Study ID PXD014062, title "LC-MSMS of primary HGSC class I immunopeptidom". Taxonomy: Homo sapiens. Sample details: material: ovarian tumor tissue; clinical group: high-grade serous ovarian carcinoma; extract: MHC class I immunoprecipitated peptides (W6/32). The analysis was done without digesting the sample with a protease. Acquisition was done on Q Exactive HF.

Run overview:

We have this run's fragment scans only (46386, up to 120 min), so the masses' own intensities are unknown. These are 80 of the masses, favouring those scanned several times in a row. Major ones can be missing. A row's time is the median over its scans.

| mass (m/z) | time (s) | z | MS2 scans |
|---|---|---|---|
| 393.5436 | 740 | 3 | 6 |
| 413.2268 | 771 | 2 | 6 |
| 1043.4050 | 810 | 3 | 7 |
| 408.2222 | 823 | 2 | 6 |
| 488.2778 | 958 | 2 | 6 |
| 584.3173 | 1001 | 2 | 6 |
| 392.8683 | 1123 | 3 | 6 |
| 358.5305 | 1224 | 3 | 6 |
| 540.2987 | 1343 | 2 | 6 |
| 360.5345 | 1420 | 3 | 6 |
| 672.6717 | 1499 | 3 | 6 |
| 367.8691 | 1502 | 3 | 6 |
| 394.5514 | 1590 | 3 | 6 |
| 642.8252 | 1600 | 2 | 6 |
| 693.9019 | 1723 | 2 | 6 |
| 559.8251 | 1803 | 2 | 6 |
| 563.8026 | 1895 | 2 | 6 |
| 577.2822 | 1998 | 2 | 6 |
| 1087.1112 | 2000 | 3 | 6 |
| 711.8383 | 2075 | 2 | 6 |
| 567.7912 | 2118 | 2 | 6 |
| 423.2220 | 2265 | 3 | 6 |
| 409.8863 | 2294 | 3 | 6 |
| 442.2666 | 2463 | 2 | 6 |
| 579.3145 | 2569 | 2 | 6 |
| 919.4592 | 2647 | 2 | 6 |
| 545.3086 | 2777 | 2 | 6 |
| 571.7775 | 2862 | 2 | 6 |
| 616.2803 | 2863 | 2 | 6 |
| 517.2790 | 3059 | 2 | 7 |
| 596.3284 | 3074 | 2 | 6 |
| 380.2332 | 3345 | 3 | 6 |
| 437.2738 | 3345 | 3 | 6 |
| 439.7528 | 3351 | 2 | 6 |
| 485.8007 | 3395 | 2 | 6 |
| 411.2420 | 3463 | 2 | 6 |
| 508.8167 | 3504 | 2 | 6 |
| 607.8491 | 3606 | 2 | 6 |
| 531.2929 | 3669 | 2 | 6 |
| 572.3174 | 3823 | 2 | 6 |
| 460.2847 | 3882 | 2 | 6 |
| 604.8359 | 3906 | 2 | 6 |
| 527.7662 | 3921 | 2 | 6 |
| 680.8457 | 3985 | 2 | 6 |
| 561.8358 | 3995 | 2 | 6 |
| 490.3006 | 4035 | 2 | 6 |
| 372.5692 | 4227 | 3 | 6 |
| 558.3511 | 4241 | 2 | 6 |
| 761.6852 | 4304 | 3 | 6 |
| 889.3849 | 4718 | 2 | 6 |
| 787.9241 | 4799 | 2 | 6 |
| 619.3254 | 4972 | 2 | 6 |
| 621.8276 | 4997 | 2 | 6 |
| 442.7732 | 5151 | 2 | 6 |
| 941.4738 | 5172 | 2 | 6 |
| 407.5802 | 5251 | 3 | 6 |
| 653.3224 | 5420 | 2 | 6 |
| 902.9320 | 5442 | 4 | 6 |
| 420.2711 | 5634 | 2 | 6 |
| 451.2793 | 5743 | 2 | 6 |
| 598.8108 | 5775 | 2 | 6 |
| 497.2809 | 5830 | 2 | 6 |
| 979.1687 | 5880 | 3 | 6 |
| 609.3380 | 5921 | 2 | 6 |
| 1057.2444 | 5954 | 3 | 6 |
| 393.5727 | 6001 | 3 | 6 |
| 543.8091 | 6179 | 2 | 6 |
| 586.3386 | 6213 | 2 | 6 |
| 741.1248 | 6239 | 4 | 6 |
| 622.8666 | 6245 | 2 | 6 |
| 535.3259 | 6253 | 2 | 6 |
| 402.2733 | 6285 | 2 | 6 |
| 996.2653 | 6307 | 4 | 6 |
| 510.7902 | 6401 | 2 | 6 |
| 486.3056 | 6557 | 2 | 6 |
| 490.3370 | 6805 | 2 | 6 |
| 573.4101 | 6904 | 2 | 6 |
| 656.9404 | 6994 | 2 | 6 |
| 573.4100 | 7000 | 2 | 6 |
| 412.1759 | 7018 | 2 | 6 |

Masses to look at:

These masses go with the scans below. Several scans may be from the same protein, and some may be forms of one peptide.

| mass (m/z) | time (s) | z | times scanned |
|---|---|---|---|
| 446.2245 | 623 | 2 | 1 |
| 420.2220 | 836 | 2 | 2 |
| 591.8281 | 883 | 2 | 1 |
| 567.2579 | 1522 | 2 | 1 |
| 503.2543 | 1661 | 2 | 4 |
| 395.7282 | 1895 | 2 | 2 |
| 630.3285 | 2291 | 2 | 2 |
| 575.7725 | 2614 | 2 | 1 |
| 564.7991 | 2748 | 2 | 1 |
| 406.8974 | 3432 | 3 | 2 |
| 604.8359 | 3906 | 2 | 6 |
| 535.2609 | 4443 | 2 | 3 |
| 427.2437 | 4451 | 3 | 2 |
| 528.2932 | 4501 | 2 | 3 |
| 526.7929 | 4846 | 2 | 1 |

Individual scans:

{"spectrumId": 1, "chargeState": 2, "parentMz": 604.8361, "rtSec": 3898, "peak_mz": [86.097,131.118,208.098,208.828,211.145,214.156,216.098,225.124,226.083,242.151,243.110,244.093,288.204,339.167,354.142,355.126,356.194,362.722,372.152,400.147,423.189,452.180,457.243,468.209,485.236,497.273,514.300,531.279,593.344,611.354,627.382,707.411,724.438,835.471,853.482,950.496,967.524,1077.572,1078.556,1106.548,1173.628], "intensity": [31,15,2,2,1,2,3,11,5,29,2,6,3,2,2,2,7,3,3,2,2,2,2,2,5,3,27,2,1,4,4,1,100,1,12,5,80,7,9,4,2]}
Sequence: LQNEPLPERL (near certain)
Protein: Double-stranded RNA-binding protein Staufen homolog 1 (STAU1, O95793)
Peak labels: 288.204 (y(2)); 514.300 (y(4)); 627.382 (y(5)); 724.438 (y(6)); 362.722 (y(6)++); 853.482 (y(7)); 967.524 (y(8)); 242.151 (b(2)); 356.194 (b(3)); 485.236 (b(4)); 1077.572 (b(9)); 497.273 (y(4)-NH3); 707.411 (y(6)-NH3); 835.471 (y(7)-H2O); 950.496 (y(8)-NH3); 1078.556 (y(9)-NH3); 225.124 (b(2)-NH3); 339.167 (b(3)-NH3); 468.209 (b(4)-NH3); 214.156 (a(2)); 457.243 (a(4)); 211.145 (int. PL); 216.098 (int. NE-CO); 226.083 (int. NE-H2O); 243.110 (int. QN); 244.093 (int. NE); 354.142 (int. QNE-H2O); 372.152 (int. QNE); 593.344 (int. PLPER); 86.097 (L/I immonium)

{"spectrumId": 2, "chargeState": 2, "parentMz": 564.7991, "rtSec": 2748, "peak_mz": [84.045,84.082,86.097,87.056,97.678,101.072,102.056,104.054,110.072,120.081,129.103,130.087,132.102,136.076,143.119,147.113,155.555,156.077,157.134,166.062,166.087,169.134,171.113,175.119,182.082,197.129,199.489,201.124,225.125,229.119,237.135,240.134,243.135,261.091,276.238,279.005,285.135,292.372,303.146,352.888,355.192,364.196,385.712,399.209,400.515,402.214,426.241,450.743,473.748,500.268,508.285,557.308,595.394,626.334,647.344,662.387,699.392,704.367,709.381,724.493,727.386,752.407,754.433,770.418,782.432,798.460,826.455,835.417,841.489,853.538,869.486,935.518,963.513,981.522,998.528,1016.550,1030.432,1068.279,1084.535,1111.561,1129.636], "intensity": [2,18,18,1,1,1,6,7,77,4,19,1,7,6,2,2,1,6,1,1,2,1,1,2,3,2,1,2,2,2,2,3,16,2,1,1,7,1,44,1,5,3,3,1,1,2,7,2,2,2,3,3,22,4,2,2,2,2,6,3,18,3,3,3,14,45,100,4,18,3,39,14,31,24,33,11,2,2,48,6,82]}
Sequence: NQRVQTVHF (near certain)
Protein: BTB/POZ domain-containing protein KCTD21 (KCTD21, Q4G0X4)
Peak labels: 166.087 (y(1)); 303.146 (y(2)); 402.214 (y(3)); 399.209 (b(3)); 626.334 (b(5)); 727.386 (b(6)); 364.196 (b(6)++); 826.455 (b(7)); 963.513 (b(8)); 285.135 (y(2)-H2O); 709.381 (b(6)-H2O); 355.192 (b(6)-H2O++); 473.748 (b(8)-NH3++); 87.056 (a(1)); 699.392 (a(6)); 798.460 (a(7)); 935.518 (a(8)); 84.045 (Q-NH3 immonium); 101.072 (Q immonium); 110.072 (H immonium); 120.081 (F immonium)

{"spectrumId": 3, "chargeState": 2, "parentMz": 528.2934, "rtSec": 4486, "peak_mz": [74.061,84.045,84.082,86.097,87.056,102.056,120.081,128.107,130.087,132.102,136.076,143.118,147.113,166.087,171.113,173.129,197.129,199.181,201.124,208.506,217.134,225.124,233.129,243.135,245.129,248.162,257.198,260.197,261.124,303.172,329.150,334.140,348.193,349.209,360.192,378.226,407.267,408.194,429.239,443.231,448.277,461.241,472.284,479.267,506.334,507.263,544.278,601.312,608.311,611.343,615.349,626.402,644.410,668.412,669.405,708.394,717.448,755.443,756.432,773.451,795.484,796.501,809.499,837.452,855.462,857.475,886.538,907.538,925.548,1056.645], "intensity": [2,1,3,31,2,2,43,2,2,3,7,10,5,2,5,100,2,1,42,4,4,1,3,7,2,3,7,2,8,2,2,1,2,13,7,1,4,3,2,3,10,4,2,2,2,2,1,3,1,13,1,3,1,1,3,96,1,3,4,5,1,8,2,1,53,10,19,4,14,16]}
Sequence: SIFPYVTTK (near certain)
Protein: Monocarboxylate transporter 9 (SLC16A9, Q7RTY1)
Peak labels: 147.113 (y(1)); 248.162 (y(2)); 349.209 (y(3)); 448.277 (y(4)); 611.343 (y(5)); 708.394 (y(6)); 855.462 (y(7)); 201.124 (b(2)); 348.193 (b(3)); 608.311 (b(5)); 130.087 (y(1)-NH3); 837.452 (y(7)-H2O); 173.129 (a(2)); 217.134 (int. FP-CO); 233.129 (int. PY-CO); 245.129 (int. FP); 261.124 (int. PY); 360.192 (int. PYV); 408.194 (int. FPY); 461.241 (int. PYVT); 507.263 (int. FPYV); 74.061 (T immonium); 84.082 (K-NH3 immonium); 86.097 (L/I immonium); 120.081 (F immonium); 136.076 (Y immonium)

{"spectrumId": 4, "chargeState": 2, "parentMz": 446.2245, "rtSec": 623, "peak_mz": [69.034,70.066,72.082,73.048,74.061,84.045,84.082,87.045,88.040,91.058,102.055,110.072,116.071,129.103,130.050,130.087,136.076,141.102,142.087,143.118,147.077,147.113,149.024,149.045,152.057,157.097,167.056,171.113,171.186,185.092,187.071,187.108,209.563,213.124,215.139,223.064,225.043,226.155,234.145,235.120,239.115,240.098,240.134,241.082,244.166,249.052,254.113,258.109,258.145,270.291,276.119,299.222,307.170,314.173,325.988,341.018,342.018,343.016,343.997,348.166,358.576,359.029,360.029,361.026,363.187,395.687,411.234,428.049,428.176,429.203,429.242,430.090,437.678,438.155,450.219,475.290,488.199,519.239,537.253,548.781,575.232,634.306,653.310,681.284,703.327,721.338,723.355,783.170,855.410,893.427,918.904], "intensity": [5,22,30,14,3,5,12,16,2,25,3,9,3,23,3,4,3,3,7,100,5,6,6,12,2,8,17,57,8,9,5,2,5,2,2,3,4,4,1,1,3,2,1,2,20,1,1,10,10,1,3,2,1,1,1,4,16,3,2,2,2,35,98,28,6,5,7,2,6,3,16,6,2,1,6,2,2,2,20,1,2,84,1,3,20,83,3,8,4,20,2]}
Sequence: AVSPSSSEK (near certain)
Protein: Nucleolar protein 8 (NOL8, Q76FK4)
Peak labels: 147.113 (y(1)); 363.187 (y(3)); 450.219 (y(4)); 537.253 (y(5)); 634.306 (y(6)); 721.338 (y(7)); 171.113 (b(2)); 258.145 (b(3)); 129.103 (y(1)-H2O); 130.087 (y(1)-NH3); 519.239 (y(5)-H2O); 703.327 (y(7)-H2O); 240.134 (b(3)-H2O); 143.118 (a(2)); 157.097 (int. SP-CO); 185.092 (int. SP); 187.108 (int. VS); 488.199 (int. PSSSE); 70.066 (P immonium); 72.082 (V immonium); 84.045 (E-H2O immonium); 84.082 (K-NH3 immonium); 102.055 (E immonium)

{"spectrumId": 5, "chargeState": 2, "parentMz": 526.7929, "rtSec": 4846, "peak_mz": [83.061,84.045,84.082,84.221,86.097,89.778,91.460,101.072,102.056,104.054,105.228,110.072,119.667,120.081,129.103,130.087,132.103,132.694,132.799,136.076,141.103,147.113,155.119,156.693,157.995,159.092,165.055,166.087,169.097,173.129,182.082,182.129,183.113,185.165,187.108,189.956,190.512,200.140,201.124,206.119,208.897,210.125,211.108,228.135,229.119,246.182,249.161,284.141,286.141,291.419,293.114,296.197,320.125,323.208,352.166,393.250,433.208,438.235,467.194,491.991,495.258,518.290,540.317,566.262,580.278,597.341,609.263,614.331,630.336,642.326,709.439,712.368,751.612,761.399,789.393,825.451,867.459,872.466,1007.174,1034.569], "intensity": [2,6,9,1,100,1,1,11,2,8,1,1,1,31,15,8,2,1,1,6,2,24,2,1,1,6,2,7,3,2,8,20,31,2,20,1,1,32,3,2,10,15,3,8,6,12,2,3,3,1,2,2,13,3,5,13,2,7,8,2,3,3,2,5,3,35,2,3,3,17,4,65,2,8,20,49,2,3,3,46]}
Sequence: QVIDGFFVK (near certain)
Protein: Structure-specific endonuclease subunit MUS81 (MUS81, Q96NY9)
Peak labels: 147.113 (y(1)); 246.182 (y(2)); 393.250 (y(3)); 540.317 (y(4)); 597.341 (y(5)); 712.368 (y(6)); 825.451 (y(7)); 228.135 (b(2)); 129.103 (y(1)-H2O); 130.087 (y(1)-NH3); 210.125 (b(2)-H2O); 211.108 (b(2)-NH3); 323.208 (b(3)-H2O); 438.235 (b(4)-H2O); 495.258 (b(5)-H2O); 642.326 (b(6)-H2O); 789.393 (b(7)-H2O); 101.072 (a(1)); 200.140 (a(2)); 201.124 (int. ID-CO); 229.119 (int. ID); 286.141 (int. IDG); 320.125 (int. DGF); 352.166 (int. GFF); 433.208 (int. IDGF); 467.194 (int. DGFF); 84.045 (Q-NH3 immonium); 84.082 (K-NH3 immonium); 86.097 (L/I immonium); 120.081 (F immonium)

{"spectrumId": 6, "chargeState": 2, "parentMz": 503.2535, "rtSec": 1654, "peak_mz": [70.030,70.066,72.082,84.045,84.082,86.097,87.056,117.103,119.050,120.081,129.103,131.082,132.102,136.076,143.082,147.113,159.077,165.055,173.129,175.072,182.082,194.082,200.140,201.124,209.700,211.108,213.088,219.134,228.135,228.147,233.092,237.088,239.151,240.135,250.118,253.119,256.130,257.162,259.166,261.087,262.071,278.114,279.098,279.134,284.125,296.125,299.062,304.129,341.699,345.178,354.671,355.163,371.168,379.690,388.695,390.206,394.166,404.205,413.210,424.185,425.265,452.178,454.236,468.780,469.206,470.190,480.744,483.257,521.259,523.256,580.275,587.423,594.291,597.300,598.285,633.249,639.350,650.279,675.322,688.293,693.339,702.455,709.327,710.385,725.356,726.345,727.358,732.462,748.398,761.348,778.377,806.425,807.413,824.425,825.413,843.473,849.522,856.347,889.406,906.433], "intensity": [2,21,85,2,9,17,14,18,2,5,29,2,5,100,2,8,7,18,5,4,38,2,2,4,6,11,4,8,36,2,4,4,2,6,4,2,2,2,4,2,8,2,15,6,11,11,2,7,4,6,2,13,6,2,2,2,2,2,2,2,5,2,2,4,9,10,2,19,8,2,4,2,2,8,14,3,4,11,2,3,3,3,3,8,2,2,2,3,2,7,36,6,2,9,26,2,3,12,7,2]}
Sequence: VQKPDAANY (near certain)
Protein: Anillin (ANLN, Q9NQW6)
Peak labels: 182.082 (y(1)); 296.125 (y(2)); 650.279 (y(6)); 778.377 (y(7)); 906.433 (y(8)); 228.135 (b(2)); 639.350 (b(6)); 710.385 (b(7)); 824.425 (b(8)); 278.114 (y(2)-H2O); 279.098 (y(2)-NH3); 633.249 (y(6)-NH3); 761.348 (y(7)-NH3); 889.406 (y(8)-NH3); 211.108 (b(2)-NH3); 806.425 (b(8)-H2O); 404.205 (b(8)-NH3++); 200.140 (a(2)); 143.082 (int. AA); 213.088 (int. PD); 257.162 (int. QK); 284.125 (int. PDA); 355.163 (int. PDAA); 469.206 (int. PDAAN); 70.066 (P immonium); 72.082 (V immonium); 84.045 (Q-NH3 immonium); 84.082 (K-NH3 immonium); 87.056 (N immonium); 136.076 (Y immonium)

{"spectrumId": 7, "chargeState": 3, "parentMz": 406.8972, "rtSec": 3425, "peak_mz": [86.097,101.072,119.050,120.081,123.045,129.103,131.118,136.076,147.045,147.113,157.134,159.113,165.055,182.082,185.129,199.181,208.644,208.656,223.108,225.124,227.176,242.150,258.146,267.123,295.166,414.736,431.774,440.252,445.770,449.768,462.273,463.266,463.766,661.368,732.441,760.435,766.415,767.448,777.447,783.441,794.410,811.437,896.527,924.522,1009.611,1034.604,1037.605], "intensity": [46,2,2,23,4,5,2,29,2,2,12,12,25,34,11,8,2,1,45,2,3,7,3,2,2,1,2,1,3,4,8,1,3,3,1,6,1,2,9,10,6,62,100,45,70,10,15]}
Sequence: IQRRGPCIIY (very likely)
Protein: Large ribosomal subunit protein uL4 (RPL4, P36578)
Peak labels: 182.082 (y(1)); 295.166 (y(2)); 242.150 (b(2)); 811.437 (b(7)); 924.522 (b(8)); 1037.605 (b(9)); 225.124 (b(2)-NH3); 794.410 (b(7)-NH3); 783.441 (a(7)); 896.527 (a(8)); 1009.611 (a(9)); 86.097 (L/I immonium); 101.072 (Q immonium); 136.076 (Y immonium)

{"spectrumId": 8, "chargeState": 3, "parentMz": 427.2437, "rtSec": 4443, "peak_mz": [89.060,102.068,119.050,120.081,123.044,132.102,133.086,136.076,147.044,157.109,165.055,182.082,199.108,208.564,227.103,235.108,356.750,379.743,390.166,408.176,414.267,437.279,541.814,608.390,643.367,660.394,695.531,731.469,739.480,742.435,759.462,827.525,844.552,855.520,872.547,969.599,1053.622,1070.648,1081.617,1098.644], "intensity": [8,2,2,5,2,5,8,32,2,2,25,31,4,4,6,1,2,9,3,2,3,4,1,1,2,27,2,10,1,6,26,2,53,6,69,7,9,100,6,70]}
Sequence: RLFSRVIPEY (near certain)
Protein: Coatomer subunit delta (ARCN1, P48444)
Peak labels: 182.082 (y(1)); 408.176 (y(3)); 660.394 (b(5)); 759.462 (b(6)); 872.547 (b(7)); 969.599 (b(8)); 1098.644 (b(9)); 390.166 (y(3)-H2O); 643.367 (b(5)-NH3); 742.435 (b(6)-NH3); 855.520 (b(7)-NH3); 1081.617 (b(9)-NH3); 731.469 (a(6)); 844.552 (a(7)); 1070.648 (a(9)); 199.108 (int. PE-CO); 227.103 (int. PE); 235.108 (int. FS); 120.081 (F immonium); 136.076 (Y immonium)

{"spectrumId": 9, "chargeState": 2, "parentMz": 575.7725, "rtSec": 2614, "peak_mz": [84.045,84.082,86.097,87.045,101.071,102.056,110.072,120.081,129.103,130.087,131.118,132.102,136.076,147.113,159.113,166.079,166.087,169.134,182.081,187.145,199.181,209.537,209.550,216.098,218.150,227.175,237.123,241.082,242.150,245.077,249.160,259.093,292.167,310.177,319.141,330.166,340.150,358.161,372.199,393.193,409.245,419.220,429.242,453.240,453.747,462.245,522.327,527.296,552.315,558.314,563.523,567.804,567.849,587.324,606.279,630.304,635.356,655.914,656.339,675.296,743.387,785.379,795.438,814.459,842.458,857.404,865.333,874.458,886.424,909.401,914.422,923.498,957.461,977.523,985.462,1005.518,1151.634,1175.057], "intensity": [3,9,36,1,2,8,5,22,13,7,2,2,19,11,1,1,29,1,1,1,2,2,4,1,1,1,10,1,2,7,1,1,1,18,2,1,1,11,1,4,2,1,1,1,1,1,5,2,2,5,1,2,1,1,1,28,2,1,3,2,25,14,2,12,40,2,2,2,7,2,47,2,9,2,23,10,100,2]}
Sequence: LQREEEEAF (near certain)
Protein: Rab5 GDP/GTP exchange factor (RABGEF1, Q9UJ41)
Peak labels: 166.087 (y(1)); 237.123 (y(2)); 909.401 (y(7)); 242.150 (b(2)); 527.296 (b(4)); 656.339 (b(5)); 785.379 (b(6)); 393.193 (b(6)++); 914.422 (b(7)); 985.462 (b(8)); 886.424 (a(7)); 957.461 (a(8)); 84.045 (E-H2O immonium); 86.097 (L/I immonium); 101.071 (Q immonium); 102.056 (E immonium); 120.081 (F immonium)
Probably co-isolated: RVMQDIVYK (2+), giving 147.113 (y(1)); 310.177 (y(2)); 409.245 (y(3)); 522.327 (y(4)); 630.304 (b(5)); 743.387 (b(6)); 842.458 (b(7)); 1005.518 (b(8))

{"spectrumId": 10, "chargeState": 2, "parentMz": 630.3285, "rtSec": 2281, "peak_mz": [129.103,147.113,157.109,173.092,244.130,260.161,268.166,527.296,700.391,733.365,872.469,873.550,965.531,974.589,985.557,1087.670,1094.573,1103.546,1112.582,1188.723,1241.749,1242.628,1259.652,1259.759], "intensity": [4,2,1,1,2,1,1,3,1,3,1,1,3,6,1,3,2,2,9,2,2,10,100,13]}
Sequence: RQIEPANREF (very likely)
Protein: Anillin (ANLN, Q9NQW6)
Peak labels: 733.365 (y(6)); 1103.546 (y(9)); 527.296 (b(4)); 965.531 (b(8)); 1094.573 (b(9)); 1259.652 (p)
Probably co-isolated: ATITDKELLKK (2+), giving 147.113 (y(1)); 173.092 (b(2)); 872.469 (b(8)); 974.589 (y(8)); 985.557 (b(9)); 1087.670 (y(9)); 1188.723 (y(10))

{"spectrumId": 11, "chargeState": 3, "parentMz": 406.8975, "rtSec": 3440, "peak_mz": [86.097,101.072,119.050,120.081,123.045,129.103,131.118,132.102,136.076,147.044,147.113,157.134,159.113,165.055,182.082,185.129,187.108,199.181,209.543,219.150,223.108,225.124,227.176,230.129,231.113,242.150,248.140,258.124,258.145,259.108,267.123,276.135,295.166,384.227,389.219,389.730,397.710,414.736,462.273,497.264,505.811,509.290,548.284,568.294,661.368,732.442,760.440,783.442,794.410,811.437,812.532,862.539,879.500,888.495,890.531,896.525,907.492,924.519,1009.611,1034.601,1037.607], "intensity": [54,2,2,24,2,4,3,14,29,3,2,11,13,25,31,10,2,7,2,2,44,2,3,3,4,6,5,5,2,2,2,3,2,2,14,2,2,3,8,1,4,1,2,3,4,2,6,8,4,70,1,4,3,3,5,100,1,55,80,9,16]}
Same precursor as scan 7 and at about the same time. Recurring here: scan 7's b(2), b(7), b(8), b(9), y(1) and y(2).
Sequence: IQRRGPCIIY (very likely)
Protein: Large ribosomal subunit protein uL4 (RPL4, P36578)
Peak labels: 182.082 (y(1)); 295.166 (y(2)); 242.150 (b(2)); 811.437 (b(7)); 924.519 (b(8)); 1037.607 (b(9)); 225.124 (b(2)-NH3); 794.410 (b(7)-NH3); 397.710 (b(7)-NH3++); 907.492 (b(8)-NH3); 783.442 (a(7)); 896.525 (a(8)); 1009.611 (a(9)); 86.097 (L/I immonium); 101.072 (Q immonium); 136.076 (Y immonium)

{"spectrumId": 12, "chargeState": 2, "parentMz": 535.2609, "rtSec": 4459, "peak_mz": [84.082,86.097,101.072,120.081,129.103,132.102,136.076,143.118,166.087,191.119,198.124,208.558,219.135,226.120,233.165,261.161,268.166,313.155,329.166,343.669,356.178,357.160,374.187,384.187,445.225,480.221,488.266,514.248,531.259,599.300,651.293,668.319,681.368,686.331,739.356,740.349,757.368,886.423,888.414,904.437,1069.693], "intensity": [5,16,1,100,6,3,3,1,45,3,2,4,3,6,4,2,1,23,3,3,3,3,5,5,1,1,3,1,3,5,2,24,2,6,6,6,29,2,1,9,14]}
Sequence: KMNPQSAFF (near certain)
Protein: Sterol carrier protein 2 (SCP2, P22307)
Peak labels: 166.087 (y(1)); 313.155 (y(2)); 374.187 (b(3)); 599.300 (b(5)); 686.331 (b(6)); 343.669 (b(6)++); 757.368 (b(7)); 904.437 (b(8)); 356.178 (b(3)-H2O); 357.160 (b(3)-NH3); 668.319 (b(6)-H2O); 739.356 (b(7)-H2O); 886.423 (b(8)-H2O); 198.124 (int. PQ-CO); 226.120 (int. PQ); 384.187 (int. PQSA); 531.259 (int. PQSAF); 84.082 (K-NH3 immonium); 101.072 (Q immonium); 120.081 (F immonium)

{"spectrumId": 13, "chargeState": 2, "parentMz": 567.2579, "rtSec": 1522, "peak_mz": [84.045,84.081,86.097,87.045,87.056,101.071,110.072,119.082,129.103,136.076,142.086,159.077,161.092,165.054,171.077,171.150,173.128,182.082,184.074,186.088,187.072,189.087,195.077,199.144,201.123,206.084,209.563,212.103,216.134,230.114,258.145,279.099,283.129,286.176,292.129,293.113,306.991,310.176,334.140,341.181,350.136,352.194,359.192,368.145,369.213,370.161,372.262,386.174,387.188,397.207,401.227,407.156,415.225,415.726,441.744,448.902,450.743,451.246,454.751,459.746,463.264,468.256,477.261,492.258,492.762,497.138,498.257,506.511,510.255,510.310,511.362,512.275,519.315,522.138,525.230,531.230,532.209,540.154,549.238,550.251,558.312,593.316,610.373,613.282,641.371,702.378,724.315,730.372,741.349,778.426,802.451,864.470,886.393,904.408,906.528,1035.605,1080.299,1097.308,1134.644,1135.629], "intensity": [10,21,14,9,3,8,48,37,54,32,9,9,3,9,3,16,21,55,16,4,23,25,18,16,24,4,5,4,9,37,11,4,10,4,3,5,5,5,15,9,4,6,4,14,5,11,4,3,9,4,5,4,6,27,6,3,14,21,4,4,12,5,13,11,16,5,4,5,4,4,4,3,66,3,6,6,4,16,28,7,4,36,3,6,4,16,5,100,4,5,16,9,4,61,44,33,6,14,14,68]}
Sequence: TQYQDTSKY (near certain)
Protein: Survival of motor neuron-related-splicing factor 30 (SMNDC1, O75940)
Peak labels: 182.082 (y(1)); 310.176 (y(2)); 397.207 (y(3)); 498.257 (y(4)); 613.282 (y(5)); 741.349 (y(6)); 904.408 (y(7)); 230.114 (b(2)); 724.315 (y(6)-NH3); 886.393 (y(7)-H2O); 212.103 (b(2)-H2O); 84.045 (Q-NH3 immonium); 84.081 (K-NH3 immonium); 101.071 (Q immonium); 136.076 (Y immonium)

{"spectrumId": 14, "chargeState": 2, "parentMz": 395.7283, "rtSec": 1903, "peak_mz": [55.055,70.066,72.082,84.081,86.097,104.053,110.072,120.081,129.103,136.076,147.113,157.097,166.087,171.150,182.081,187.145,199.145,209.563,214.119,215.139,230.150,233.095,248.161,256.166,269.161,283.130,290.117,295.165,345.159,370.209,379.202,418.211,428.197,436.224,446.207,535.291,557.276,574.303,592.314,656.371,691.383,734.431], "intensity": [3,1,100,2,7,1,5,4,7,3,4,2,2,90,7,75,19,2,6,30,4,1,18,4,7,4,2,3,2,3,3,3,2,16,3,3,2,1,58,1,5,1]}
Sequence: VVGVGMTK (near certain)
Protein: Sterol carrier protein 2 (SCP2, P22307)
Peak labels: 147.113 (y(1)); 248.161 (y(2)); 379.202 (y(3)); 436.224 (y(4)); 535.291 (y(5)); 592.314 (y(6)); 691.383 (y(7)); 199.145 (b(2)); 256.166 (b(3)); 129.103 (y(1)-H2O); 230.150 (y(2)-H2O); 418.211 (y(4)-H2O); 574.303 (y(6)-H2O); 171.150 (a(2)); 157.097 (int. VG); 214.119 (int. GVG); 233.095 (int. MT); 290.117 (int. GMT); 345.159 (int. GVGM); 72.082 (V immonium); 84.081 (K-NH3 immonium); 104.053 (M immonium)

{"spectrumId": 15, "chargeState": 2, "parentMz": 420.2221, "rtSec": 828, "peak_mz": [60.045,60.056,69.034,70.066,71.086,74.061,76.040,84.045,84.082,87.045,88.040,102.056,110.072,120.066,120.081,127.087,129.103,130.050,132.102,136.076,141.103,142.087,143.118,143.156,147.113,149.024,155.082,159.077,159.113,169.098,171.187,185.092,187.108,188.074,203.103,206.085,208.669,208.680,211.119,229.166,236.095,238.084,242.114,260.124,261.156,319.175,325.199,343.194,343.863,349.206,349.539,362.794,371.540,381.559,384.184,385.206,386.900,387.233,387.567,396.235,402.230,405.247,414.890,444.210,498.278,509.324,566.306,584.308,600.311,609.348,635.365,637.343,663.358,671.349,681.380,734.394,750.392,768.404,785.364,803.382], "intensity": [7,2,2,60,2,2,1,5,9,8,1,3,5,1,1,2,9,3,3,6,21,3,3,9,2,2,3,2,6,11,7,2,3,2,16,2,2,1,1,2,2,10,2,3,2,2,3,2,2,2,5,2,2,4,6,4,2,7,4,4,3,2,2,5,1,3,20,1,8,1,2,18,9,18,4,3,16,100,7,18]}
Sequence: APARPSGPS (near certain)
Protein: Coatomer subunit delta (ARCN1, P48444)
Peak labels: 203.103 (y(2)); 260.124 (y(3)); 444.210 (y(5)); 600.311 (y(6)); 671.349 (y(7)); 768.404 (y(8)); 169.098 (b(2)); 396.235 (b(4)); 637.343 (b(7)); 319.175 (b(7)++); 734.394 (b(8)); 88.040 (y(1)-H2O); 185.092 (y(2)-H2O); 242.114 (y(3)-H2O); 750.392 (y(8)-H2O); 141.103 (a(2)); 609.348 (a(7)); 127.087 (int. GP-CO); 155.082 (int. GP); 325.199 (int. PAR); 566.306 (int. PARPSG); 60.045 (S immonium); 70.066 (P immonium)

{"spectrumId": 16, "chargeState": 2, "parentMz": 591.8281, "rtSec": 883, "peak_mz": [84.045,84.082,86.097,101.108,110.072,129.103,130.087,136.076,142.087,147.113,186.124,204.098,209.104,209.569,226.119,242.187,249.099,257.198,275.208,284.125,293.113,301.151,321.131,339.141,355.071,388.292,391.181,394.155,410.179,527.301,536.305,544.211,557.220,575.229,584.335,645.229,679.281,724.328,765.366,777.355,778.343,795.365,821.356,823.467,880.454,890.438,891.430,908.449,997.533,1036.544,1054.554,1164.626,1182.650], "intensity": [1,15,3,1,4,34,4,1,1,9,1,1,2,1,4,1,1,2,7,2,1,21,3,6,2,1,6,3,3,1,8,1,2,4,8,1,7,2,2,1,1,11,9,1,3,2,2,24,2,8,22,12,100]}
Sequence: KGSSNSYAIKK (near certain)
Protein: Small ribosomal subunit protein uS7 (RPS5, P46782)
Peak labels: 147.113 (y(1)); 275.208 (y(2)); 388.292 (y(3)); 823.467 (y(7)); 997.533 (y(9)); 1054.554 (y(10)); 186.124 (b(2)); 724.328 (b(7)); 795.365 (b(8)); 908.449 (b(9)); 1036.544 (b(10)); 129.103 (y(1)-H2O); 130.087 (y(1)-NH3); 257.198 (y(2)-H2O); 777.355 (b(8)-H2O); 778.343 (b(8)-NH3); 890.438 (b(9)-H2O); 891.430 (b(9)-NH3); 101.108 (a(1)); 880.454 (a(9)); 1182.650 (p); 84.082 (K-NH3 immonium); 86.097 (L/I immonium); 136.076 (Y immonium)

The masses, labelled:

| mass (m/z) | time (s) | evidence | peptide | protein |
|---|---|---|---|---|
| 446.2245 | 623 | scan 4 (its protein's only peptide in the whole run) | AVSPSSSEK | NOL8 (rests on one peptide) |
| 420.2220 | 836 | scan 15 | APARPSGPS | ARCN1 |
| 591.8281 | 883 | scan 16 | KGSSNSYAIKK | RPS5 |
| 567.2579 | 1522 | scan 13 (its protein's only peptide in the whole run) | TQYQDTSKY | SMNDC1 (rests on one peptide) |
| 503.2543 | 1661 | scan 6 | VQKPDAANY | ANLN |
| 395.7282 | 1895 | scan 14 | VVGVGMTK | SCP2 |
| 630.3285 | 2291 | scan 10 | RQIEPANREF | ANLN |
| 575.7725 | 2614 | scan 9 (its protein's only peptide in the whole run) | LQREEEEAF | RABGEF1 (rests on one peptide) |
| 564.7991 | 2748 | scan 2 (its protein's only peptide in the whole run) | NQRVQTVHF | KCTD21 (rests on one peptide) |
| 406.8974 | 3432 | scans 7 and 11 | IQRRGPCIIY | RPL4 |
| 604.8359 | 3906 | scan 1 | LQNEPLPERL | STAU1 |
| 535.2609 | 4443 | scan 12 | KMNPQSAFF | SCP2 |
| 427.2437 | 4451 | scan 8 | RLFSRVIPEY | ARCN1 |
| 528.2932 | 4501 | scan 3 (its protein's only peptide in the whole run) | SIFPYVTTK | SLC16A9 (rests on one peptide) |
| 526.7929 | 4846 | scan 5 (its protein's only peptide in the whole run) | QVIDGFFVK | MUS81 (rests on one peptide) |

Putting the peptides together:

- Scans 6 and 10: 2 peptides of Anillin (ANLN, Q9NQW6). These scans cover residues 822-830 and 1040-1049 of its 1124 residues.
- Scans 8 and 15: 2 peptides of Coatomer subunit delta (ARCN1, P48444). These scans cover residues 84-93 and 215-223 of its 511 residues.
- Scans 12 and 14: 2 peptides of Sterol carrier protein 2 (SCP2, P22307). These scans cover residues 16-23 and 511-519 of its 547 residues.